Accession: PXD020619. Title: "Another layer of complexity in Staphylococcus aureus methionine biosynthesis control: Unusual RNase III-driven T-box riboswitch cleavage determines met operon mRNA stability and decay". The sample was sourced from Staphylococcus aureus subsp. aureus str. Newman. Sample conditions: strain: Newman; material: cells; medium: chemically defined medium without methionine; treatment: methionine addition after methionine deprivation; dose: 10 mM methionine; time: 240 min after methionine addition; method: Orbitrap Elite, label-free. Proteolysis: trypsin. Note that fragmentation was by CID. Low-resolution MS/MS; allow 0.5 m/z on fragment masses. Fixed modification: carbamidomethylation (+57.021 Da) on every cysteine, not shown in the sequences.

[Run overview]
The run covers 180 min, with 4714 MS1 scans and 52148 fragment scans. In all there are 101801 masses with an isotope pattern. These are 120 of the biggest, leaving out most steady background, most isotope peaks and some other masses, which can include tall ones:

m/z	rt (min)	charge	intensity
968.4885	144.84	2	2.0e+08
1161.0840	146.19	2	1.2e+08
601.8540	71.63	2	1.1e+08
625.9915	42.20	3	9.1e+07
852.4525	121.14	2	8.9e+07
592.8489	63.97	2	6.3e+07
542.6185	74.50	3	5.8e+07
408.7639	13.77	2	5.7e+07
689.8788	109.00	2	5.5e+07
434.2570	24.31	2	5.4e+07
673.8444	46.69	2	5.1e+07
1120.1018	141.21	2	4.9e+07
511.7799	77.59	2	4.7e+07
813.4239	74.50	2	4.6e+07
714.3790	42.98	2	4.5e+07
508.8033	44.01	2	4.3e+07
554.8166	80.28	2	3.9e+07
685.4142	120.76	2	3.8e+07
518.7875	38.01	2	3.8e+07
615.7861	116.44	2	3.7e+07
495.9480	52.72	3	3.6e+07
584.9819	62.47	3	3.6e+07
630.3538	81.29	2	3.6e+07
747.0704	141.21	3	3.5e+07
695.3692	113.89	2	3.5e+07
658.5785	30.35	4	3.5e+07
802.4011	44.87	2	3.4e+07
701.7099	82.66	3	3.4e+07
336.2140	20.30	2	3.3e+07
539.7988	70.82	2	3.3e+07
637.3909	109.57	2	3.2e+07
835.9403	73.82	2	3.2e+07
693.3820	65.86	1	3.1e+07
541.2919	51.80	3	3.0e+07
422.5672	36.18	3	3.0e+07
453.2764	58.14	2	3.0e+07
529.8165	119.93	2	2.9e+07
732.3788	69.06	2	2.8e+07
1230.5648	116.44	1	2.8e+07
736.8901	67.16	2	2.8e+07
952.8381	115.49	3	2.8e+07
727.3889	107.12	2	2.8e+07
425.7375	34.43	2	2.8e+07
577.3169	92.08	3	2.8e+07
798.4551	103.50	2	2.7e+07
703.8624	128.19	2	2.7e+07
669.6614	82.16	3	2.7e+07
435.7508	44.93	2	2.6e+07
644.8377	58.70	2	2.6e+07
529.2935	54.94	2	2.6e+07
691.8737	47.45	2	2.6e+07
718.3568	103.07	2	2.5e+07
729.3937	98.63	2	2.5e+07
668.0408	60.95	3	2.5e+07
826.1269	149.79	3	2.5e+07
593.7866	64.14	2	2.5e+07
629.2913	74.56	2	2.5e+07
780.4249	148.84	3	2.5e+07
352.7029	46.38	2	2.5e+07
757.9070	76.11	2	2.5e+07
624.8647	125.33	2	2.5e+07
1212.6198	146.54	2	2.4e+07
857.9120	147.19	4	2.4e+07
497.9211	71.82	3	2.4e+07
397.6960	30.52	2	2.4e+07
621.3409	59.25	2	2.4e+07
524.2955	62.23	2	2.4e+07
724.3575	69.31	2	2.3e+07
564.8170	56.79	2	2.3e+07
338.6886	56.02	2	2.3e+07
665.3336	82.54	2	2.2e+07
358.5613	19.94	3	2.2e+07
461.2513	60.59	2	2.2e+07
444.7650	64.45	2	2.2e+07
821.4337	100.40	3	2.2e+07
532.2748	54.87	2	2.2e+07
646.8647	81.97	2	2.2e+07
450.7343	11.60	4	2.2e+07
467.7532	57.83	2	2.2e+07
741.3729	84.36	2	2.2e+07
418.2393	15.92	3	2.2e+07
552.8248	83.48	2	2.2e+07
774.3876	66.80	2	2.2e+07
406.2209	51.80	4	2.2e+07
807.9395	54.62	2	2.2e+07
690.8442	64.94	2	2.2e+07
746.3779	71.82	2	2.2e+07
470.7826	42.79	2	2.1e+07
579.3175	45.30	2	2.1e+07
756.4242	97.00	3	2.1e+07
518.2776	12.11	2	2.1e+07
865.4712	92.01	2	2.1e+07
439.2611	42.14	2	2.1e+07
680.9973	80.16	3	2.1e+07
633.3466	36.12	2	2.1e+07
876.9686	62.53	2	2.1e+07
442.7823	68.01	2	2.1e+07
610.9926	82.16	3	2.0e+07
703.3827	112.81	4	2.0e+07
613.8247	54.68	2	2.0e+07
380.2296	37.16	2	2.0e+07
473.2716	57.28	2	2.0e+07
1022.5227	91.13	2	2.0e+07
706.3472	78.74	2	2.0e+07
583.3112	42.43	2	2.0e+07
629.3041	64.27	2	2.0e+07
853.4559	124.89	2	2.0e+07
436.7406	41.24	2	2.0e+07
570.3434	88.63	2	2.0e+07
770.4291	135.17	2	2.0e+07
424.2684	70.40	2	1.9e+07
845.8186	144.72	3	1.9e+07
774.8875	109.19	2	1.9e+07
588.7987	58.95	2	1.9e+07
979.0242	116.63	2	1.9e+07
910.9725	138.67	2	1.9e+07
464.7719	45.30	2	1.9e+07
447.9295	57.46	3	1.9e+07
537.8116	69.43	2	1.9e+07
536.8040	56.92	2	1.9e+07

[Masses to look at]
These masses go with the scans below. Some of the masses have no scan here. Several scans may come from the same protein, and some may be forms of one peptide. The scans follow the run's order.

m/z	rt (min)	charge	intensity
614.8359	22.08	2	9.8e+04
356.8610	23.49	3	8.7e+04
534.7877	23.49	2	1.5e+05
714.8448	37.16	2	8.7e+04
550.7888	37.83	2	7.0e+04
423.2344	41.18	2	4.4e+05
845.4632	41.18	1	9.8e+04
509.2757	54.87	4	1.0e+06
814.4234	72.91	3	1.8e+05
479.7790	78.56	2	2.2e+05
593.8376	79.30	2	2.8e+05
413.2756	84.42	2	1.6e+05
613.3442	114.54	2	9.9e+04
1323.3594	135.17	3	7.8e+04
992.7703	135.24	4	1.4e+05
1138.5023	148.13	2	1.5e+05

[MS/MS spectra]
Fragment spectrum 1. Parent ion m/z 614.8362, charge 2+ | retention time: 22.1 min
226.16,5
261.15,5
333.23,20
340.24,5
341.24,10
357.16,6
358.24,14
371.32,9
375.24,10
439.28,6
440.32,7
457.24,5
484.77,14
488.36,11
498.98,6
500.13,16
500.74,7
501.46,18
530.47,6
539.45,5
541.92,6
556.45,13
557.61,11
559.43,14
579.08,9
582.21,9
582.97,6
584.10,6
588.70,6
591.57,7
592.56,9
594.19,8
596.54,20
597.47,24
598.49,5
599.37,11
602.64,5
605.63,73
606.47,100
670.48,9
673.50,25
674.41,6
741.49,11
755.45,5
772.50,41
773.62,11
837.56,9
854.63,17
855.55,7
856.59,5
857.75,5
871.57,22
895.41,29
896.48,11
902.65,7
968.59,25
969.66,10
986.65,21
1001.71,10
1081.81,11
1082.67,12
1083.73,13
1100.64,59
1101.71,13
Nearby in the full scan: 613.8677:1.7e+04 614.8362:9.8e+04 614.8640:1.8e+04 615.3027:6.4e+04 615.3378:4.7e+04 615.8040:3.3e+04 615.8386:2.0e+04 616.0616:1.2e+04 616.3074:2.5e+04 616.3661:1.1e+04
Match: KNDVVNALNNK (prob. 0.99)
Protein: Pyridine nucleotide-disulfide oxidoreductase (NWMN_0557, A0A0H3KB76)
Annotation:
ion	m/z
b2-17	226.16
y2	261.15
b3-18	340.24
b3-17	341.24
b3	358.24
b7^2+	371.32
y3	375.24
b4-18	439.28
b4-17	440.32
b4	457.24
y4	488.36
b5-17	539.45
b5	556.45
y5	559.43
parent-18^2+	605.63
b6	670.48
y6	673.50
y6 isotope	674.41
b7	741.49
y7-17	755.45
y7	772.50
y7 isotope	773.62
b8-17	837.56
b8	854.63
b8 isotope	855.55
y8	871.57
b9	968.59
b9 isotope	969.66
y9	986.65
b10	1082.67
y10	1100.64
y10 isotope	1101.71

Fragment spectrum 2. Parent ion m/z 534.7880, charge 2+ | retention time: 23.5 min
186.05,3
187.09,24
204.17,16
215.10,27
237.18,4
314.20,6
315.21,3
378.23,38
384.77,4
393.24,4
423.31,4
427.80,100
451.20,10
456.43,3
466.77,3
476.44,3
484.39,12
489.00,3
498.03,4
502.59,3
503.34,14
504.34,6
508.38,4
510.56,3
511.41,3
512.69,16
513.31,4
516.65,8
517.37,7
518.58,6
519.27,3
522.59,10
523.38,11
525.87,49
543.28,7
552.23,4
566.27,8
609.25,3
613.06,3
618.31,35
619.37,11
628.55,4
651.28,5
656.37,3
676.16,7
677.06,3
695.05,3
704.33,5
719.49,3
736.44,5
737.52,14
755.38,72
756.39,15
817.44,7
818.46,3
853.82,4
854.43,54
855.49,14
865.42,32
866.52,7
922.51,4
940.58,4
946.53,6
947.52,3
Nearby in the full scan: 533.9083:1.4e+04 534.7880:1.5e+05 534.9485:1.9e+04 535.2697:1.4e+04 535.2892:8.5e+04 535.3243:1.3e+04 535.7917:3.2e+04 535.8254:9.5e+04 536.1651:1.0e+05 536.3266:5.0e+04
Match: TLVHDGLEGK (prob. 0.99)
Protein: Pyridine nucleotide-disulfide oxidoreductase (NWMN_0557, A0A0H3KB76)
Annotation:
ion	m/z
a2 or y2-17	187.09
y2	204.17
b2	215.10
b3	314.20
y7^2+	378.23
a4	423.31
y8^2+	427.80
b4	451.20
y9^2+	484.39
y5	503.34
y5 isotope	504.34
parent-18^2+	525.87
b5	566.27
y6	618.31
y6 isotope	619.37
b7	736.44
y7	755.38
y7 isotope	756.39
y8	854.43
y8 isotope	855.49
b8	865.42
b8 isotope	866.52
b9	922.51

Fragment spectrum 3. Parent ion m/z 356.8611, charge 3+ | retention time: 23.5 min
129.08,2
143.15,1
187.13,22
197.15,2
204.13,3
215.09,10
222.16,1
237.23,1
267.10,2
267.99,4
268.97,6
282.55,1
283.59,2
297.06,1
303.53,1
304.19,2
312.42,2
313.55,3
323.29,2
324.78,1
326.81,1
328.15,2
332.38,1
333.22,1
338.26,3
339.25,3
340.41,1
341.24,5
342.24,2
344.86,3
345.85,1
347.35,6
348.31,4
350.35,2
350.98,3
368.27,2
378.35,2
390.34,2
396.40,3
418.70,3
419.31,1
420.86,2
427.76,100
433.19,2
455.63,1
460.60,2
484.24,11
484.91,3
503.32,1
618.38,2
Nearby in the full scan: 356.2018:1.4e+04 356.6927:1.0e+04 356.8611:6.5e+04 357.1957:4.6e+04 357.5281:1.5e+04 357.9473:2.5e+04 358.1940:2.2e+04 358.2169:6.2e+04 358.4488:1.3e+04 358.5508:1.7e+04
Same neutral mass as scan 2, in a different charge state and at about the same time. Recurring here: that scan's b2, y2, y6, y8^2+ and y9^2+.
Match: TLVHDGLEGK (prob. 0.99)
Protein: Pyridine nucleotide-disulfide oxidoreductase (NWMN_0557, A0A0H3KB76)
Annotation:
ion	m/z
y1-18	129.08
a2 or y2-17	187.13
y2	204.13
b2	215.09
y8^2+	427.76
y9^2+	484.24
y6	618.38

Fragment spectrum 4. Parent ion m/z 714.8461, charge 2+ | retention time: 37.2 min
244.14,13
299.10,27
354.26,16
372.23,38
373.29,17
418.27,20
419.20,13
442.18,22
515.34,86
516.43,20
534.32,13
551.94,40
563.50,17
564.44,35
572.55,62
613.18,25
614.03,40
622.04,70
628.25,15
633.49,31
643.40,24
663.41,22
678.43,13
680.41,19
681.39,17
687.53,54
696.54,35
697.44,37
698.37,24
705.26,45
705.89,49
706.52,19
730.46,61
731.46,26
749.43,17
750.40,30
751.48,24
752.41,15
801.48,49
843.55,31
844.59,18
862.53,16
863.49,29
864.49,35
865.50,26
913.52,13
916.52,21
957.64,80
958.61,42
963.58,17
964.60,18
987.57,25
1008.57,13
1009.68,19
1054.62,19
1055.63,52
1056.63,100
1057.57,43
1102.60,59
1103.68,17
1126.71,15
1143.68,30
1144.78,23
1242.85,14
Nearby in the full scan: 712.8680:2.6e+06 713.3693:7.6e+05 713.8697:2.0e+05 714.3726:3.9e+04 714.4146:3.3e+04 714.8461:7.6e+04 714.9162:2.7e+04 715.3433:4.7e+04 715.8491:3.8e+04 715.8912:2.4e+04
Match: YYDADNPAFKPK (prob. 0.99)
Protein: Fructose-1,6-bisphosphatase class 3 (fbp, A6QK04)
Annotation:
ion	m/z
y2	244.14
a2	299.10
y3-18	354.26
y3	372.23
b3	442.18
y10^2+	551.94
b5	628.25
y11^2+	633.49
y6	687.53
parent-18^2+	705.89
y7	801.48
y8	916.52
y9	987.57
y10	1102.60
y10 isotope	1103.68

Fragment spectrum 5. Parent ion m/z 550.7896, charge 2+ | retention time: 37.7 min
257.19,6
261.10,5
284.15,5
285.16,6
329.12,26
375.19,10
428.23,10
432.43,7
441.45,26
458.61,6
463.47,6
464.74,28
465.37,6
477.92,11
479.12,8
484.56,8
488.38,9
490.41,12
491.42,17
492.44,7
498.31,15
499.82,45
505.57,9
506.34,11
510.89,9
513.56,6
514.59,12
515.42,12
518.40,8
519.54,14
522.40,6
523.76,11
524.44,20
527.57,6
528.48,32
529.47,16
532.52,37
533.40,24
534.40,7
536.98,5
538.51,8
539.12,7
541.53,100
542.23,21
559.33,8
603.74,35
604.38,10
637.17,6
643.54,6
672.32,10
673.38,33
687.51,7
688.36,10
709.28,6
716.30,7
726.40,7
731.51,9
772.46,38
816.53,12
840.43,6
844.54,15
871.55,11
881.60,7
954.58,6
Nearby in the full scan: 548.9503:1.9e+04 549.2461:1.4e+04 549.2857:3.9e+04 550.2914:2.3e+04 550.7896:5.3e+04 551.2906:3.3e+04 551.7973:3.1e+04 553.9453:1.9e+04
Compared with scan 1, the neutral mass is about 128.09 Da lighter. Shared peaks include that scan's y2, y3, y4, y5, y6, y7 and y8. Shifted by that mass: scan 1's b4 to 329.12 (b3 here), b5 to 428.23 (b4 here), b6 to 542.23 (b5 here), b8 to 726.40 (b7 here), b9 to 840.43 (b8 here).
Match: NDVVNALNNK (prob. 0.99)
Protein: Pyridine nucleotide-disulfide oxidoreductase (NWMN_0557, A0A0H3KB76)
Annotation:
ion	m/z
y2	261.10
b3	329.12
y3	375.19
b4	428.23
y4	488.38
parent-18^2+	541.53
b5	542.23
y5	559.33
y6	673.38
b7-17	709.28
b7	726.40
y7	772.46
b8	840.43
y8	871.55
b9	954.58

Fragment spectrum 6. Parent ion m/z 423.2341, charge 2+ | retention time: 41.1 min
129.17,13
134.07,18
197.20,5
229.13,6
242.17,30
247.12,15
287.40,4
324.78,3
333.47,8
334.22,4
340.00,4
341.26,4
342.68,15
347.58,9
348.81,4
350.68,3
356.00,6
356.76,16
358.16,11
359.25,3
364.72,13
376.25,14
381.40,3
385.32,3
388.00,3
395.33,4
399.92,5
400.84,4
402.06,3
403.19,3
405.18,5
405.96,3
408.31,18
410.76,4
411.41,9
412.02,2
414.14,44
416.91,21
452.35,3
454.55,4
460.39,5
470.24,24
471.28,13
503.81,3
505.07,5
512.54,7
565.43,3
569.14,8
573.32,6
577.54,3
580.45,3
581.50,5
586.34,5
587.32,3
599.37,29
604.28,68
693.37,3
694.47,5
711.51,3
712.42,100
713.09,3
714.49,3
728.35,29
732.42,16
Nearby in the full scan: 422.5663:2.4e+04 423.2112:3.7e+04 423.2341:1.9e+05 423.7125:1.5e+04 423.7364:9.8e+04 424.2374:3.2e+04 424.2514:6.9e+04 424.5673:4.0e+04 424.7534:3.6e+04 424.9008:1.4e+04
Match: KLIDEEV (prob. 0.95)
Protein: Chromosome (Plasmid) partitioning protein ParA (SAP040A_040, D2J8C2)
Annotation:
ion	m/z
y2-18	229.13
b2	242.17
y2	247.12
y3-18	358.16
y3-18 isotope	359.25
b6^2+	364.72
y3	376.25
parent-18^2+	414.14
b4-18	452.35
b4	470.24
y5-18	586.34
y5-18 isotope	587.32
b5	599.37
y5	604.28
b6	728.35

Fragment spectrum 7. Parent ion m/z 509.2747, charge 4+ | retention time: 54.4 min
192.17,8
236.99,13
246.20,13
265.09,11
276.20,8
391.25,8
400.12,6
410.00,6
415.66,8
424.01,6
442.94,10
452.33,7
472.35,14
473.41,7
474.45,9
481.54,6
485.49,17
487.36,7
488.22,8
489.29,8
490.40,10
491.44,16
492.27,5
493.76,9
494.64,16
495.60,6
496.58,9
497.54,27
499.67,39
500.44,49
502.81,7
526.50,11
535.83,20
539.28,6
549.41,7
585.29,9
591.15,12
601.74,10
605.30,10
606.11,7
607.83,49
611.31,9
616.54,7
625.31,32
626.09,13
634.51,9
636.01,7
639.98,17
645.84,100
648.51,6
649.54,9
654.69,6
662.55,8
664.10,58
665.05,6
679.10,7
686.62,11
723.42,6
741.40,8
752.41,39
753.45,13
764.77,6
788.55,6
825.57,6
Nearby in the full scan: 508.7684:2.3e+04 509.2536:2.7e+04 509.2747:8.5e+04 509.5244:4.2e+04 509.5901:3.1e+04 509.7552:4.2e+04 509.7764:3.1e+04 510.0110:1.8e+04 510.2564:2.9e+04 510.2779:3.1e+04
Match: VNAHLQTTVPHIYAAGDVK (prob. 0.99)
Protein: Pyridine nucleotide-disulfide oxidoreductase (NWMN_0557, A0A0H3KB76)
Annotation:
ion	m/z
y2	246.20
y9^2+	487.36
y5	489.29
y10^2+	535.83
y11^2+	585.29
y17^3+	607.83
y12^2+	636.01
y18^3+	645.84
y13^2+	686.62
y7	723.42

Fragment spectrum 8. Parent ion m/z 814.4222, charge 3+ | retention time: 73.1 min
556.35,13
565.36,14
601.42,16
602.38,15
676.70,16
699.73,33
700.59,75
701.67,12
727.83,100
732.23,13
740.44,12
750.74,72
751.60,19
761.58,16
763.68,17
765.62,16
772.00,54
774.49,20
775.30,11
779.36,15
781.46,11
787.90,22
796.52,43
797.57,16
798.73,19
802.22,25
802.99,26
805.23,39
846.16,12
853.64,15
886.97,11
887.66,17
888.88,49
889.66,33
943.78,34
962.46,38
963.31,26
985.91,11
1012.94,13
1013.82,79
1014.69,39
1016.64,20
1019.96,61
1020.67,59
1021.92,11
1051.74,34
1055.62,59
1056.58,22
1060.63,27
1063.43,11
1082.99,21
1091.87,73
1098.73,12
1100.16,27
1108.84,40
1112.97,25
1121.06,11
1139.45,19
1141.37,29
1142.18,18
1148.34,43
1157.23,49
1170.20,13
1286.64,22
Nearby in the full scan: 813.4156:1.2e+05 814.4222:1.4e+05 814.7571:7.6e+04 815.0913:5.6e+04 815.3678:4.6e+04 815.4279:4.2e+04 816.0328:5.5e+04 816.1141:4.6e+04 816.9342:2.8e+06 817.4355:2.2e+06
Match: KPNTDLALENTDIELGDRGEIK (prob. 0.99)
Protein: Pyridine nucleotide-disulfide oxidoreductase (NWMN_0557, A0A0H3KB76)
Annotation:
ion	m/z
b5	556.35
y10^2+	565.36
b7	740.44
y21^3+	772.00
y7	774.49
y7 isotope	775.30
y16^2+	886.97
y17^2+	943.78
y9	1016.64
y19^2+	1051.74
b20^2+	1091.87
y20^2+	1108.84
b21^2+	1148.34
y21^2+	1157.23

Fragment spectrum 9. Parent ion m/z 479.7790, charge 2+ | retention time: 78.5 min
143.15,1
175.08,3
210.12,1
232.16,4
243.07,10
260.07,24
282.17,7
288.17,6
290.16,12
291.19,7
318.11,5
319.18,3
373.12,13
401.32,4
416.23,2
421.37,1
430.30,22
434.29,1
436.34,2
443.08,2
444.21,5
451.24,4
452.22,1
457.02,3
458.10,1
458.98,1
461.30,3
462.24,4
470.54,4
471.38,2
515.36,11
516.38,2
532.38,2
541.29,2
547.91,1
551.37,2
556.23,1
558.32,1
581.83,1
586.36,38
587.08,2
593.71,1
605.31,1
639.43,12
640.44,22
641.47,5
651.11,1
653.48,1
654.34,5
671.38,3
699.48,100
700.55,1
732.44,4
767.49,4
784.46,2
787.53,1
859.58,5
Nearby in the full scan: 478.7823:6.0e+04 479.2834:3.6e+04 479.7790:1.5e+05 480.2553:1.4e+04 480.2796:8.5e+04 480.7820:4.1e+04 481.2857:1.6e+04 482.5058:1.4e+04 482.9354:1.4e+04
Match: VCLANLLR (prob. 0.99)
Protein: Fructose-1,6-bisphosphatase class 3 (fbp, A6QK04)
Annotation:
ion	m/z
y1	175.08
a2	232.16
b2-17	243.07
b2	260.07
y2	288.17
b3	373.12
y3	401.32
y7^2+	430.30
b4	444.21
y4	515.36
y4 isotope	516.38
b5-17	541.29
y5	586.36
b6-17	654.34
b6	671.38
y6	699.48
y6 isotope	700.55
b7-17	767.49
y7	859.58

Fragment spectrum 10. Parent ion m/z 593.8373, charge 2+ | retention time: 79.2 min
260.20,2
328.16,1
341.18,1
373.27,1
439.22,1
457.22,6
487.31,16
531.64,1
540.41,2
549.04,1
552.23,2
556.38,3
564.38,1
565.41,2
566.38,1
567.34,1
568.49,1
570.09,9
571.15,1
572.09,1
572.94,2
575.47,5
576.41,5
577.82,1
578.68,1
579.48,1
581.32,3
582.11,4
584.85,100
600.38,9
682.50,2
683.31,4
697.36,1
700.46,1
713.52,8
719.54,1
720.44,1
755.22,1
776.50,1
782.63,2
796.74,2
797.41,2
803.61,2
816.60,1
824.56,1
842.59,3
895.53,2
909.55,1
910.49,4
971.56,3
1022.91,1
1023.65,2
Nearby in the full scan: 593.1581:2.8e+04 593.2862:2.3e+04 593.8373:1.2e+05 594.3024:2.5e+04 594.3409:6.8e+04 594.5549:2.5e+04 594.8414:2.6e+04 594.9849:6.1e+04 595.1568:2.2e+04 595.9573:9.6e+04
Match: QSEELINIIK (prob. 0.99)
Protein: Pyridine nucleotide-disulfide oxidoreductase (NWMN_0557, A0A0H3KB76)
Annotation:
ion	m/z
y2	260.20
b4-17	457.22
y4	487.31
b5-17	570.09
b5-17 isotope	571.15
parent-18^2+	584.85
y5	600.38
b6-17	683.31
y6	713.52
b7-17	797.41
y7	842.59
b8-17	910.49
y8	971.56

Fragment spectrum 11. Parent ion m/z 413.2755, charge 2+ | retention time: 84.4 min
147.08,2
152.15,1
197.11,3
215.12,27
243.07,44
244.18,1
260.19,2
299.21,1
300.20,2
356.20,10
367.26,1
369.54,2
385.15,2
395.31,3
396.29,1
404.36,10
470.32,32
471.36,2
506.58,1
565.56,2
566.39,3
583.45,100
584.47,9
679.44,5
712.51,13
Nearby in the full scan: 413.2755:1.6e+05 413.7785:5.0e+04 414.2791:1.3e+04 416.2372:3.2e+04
Match: LEIPIIK (prob. 0.99)
Protein: Fructose-1,6-bisphosphatase class 3 (fbp, A6QK04)
Annotation:
ion	m/z
y1	147.08
a2	215.12
b2	243.07
y2	260.19
b3	356.20
parent-18^2+	404.36
y4	470.32
y4 isotope	471.36
y5	583.45
y5 isotope	584.47
b6	679.44
y6	712.51

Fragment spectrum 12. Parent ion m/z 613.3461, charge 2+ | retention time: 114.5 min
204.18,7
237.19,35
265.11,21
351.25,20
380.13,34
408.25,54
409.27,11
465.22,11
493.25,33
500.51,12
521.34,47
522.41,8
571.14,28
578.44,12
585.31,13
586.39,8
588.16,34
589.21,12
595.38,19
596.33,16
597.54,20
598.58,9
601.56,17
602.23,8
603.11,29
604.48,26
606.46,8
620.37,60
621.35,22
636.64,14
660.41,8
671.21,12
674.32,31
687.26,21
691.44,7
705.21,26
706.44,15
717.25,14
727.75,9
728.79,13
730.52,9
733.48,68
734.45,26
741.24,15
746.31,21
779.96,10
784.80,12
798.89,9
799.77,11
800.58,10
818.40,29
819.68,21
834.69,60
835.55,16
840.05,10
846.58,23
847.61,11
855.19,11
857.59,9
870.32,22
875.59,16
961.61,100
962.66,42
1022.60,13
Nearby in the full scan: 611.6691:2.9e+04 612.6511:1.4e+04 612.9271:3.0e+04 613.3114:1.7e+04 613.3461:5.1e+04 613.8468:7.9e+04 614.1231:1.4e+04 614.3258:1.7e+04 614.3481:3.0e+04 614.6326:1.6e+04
Match: TYDLIVIGFGK (prob. 0.99)
Protein: Pyridine nucleotide-disulfide oxidoreductase (NWMN_0557, A0A0H3KB76)
Annotation:
ion	m/z
y2	204.18
a2	237.19
b2	265.11
y3	351.25
b3	380.13
y4	408.25
y4 isotope	409.27
a4	465.22
b4	493.25
y5	521.34
y5 isotope	522.41
parent-18^2+	604.48
b5	606.46
y6	620.37
y6 isotope	621.35
y7	733.48
y7 isotope	734.45
b7	818.40
y8	846.58
y8 isotope	847.61
b8	875.59
y9	961.61
y9 isotope	962.66
b9	1022.60

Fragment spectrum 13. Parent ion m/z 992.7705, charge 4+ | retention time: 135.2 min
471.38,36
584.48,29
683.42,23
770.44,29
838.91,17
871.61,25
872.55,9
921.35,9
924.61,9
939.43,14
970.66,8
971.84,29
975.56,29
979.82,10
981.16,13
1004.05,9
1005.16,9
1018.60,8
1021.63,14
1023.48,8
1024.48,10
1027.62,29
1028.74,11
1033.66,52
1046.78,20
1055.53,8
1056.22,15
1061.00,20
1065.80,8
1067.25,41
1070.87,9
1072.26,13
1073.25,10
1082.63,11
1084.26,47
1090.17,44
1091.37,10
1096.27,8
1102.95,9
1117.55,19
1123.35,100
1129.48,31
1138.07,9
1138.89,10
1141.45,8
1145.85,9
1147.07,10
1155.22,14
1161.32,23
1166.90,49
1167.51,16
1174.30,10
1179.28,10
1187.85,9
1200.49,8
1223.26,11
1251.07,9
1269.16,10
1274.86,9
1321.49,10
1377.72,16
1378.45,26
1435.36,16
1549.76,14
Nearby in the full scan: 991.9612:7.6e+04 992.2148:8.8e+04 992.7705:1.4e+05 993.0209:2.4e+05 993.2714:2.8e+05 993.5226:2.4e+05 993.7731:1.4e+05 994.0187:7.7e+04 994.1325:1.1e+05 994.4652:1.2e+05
Match: SNTEVNLLDQHDDIVDSITAPHIIINTGATSVIPNIK (prob. 0.90)
Protein: Pyridine nucleotide-disulfide oxidoreductase (NWMN_0557, A0A0H3KB76)
Annotation:
ion	m/z
y4	471.38
y5	584.48
y6	683.42
y7	770.44
y8 or b8	871.61
y9-18	924.61
y29^3+ or b29^3+	1033.66
b19-18^2+	1046.78
b19^2+	1055.53
b30^3+	1067.25
y22^2+	1138.07
b33^3+	1166.90
y23^2+	1187.85
b24^2+	1321.49
b25^2+	1377.72
y29^2+ or b29^2+	1549.76

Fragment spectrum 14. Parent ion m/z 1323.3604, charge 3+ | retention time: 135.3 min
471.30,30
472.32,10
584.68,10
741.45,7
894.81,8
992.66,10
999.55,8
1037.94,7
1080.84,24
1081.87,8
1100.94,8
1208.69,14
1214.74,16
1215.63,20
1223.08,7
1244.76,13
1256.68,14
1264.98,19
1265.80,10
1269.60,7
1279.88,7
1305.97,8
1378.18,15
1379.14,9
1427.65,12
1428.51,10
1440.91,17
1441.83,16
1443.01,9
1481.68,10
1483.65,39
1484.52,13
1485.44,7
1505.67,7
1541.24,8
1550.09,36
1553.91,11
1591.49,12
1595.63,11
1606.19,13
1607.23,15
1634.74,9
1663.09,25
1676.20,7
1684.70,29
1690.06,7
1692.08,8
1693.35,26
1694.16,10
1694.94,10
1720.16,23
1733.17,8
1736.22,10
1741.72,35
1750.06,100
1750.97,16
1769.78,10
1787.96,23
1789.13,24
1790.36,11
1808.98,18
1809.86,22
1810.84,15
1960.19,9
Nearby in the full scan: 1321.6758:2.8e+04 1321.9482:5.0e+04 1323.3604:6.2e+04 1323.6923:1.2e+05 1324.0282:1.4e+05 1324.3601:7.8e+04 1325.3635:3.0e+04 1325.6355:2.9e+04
Match: SNTEVNLLDQHDDIVDSITAPHIIINTGATSVIPNIK (prob. 0.90)
Protein: Pyridine nucleotide-disulfide oxidoreductase (NWMN_0557, A0A0H3KB76)
Annotation:
ion	m/z
y4	471.30
y4 isotope	472.32
y17^2+	894.81
y10	999.55
y21^2+	1080.84
y12	1214.74
y34^3+	1223.08
b23^2+	1264.98
b25^2+	1378.18
y27^2+	1427.65
y14	1440.91
y14 isotope	1441.83
b13	1481.68
y15	1553.91
y30^2+	1606.19
y17	1787.96
y17 isotope	1789.13
b16	1808.98
b16 isotope	1809.86
y19	1960.19

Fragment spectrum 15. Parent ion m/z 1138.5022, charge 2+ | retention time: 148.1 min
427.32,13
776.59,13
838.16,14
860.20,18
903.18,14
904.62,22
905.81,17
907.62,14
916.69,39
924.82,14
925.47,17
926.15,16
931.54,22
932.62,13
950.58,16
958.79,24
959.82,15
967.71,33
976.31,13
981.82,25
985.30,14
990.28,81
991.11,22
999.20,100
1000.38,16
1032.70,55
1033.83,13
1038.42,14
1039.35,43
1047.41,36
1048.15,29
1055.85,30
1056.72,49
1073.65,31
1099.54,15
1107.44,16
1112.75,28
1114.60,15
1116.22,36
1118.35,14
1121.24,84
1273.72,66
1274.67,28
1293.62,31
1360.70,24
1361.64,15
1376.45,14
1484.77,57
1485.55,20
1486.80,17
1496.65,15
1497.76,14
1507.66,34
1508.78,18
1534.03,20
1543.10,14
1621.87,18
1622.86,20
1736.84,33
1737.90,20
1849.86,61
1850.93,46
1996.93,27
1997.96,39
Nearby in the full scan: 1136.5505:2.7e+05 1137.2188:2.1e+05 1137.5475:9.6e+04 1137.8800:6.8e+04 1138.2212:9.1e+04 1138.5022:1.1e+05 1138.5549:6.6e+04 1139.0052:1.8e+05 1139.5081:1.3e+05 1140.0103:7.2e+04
Match: DNIYTHPTMAESFNDLFNF (prob. 0.99)
Protein: Pyridine nucleotide-disulfide oxidoreductase (NWMN_0557, A0A0H3KB76)
Annotation:
ion	m/z
y3	427.32
y7	916.69
b8-17	925.47
y16^2+	967.71
b17^2+	999.20
b9	1073.65
y9-18	1114.60
b11	1273.72
b11 isotope	1274.67
b12	1360.70
b12 isotope	1361.64
b13	1507.66
b13 isotope	1508.78
b14	1621.87
b14 isotope	1622.86
b15	1736.84
b15 isotope	1737.90
b16	1849.86
b16 isotope	1850.93
b17	1996.93
b17 isotope	1997.96

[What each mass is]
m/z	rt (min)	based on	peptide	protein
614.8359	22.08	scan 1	KNDVVNALNNK	Pyridine nucleotide-disulfide oxidoreductase (A0A0H3KB76)
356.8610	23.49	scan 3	TLVHDGLEGK	Pyridine nucleotide-disulfide oxidoreductase (A0A0H3KB76)
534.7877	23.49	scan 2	TLVHDGLEGK	Pyridine nucleotide-disulfide oxidoreductase (A0A0H3KB76)
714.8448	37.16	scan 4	YYDADNPAFKPK	fbp
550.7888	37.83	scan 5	NDVVNALNNK	Pyridine nucleotide-disulfide oxidoreductase (A0A0H3KB76)
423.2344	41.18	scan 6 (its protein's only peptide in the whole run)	KLIDEEV	Chromosome (Plasmid) partitioning protein ParA (D2J8C2) (rests on one peptide)
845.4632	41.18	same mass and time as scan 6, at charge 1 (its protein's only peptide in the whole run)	KLIDEEV	Chromosome (Plasmid) partitioning protein ParA (D2J8C2) (rests on one peptide)
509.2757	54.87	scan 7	VNAHLQTTVPHIYAAGDVK	Pyridine nucleotide-disulfide oxidoreductase (A0A0H3KB76)
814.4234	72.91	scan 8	KPNTDLALENTDIELGDRGEIK	Pyridine nucleotide-disulfide oxidoreductase (A0A0H3KB76)
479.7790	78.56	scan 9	VCLANLLR	fbp
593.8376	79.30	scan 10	QSEELINIIK	Pyridine nucleotide-disulfide oxidoreductase (A0A0H3KB76)
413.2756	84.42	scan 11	LEIPIIK	fbp
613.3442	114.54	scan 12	TYDLIVIGFGK	Pyridine nucleotide-disulfide oxidoreductase (A0A0H3KB76)
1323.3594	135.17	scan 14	SNTEVNLLDQHDDIVDSITAPHIIINTGATSVIPNIK	Pyridine nucleotide-disulfide oxidoreductase (A0A0H3KB76)
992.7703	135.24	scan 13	SNTEVNLLDQHDDIVDSITAPHIIINTGATSVIPNIK	Pyridine nucleotide-disulfide oxidoreductase (A0A0H3KB76)
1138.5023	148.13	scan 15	DNIYTHPTMAESFNDLFNF	Pyridine nucleotide-disulfide oxidoreductase (A0A0H3KB76)

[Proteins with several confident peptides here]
- Scans 1, 2, 3, 5, 7, 8, 10, 12, 13, 14 and 15: 9 peptides of Pyridine nucleotide-disulfide oxidoreductase (NWMN_0557, A0A0H3KB76). These scans cover residues 3-13, 53-62, 71-81, 103-139, 255-295, 399-408 and 422-440 of its 440 residues.
- Scans 4, 9 and 11: 3 peptides of Fructose-1,6-bisphosphatase class 3 (fbp, A6QK04). These scans cover residues 247-254, 283-294 and 325-331 of its 654 residues.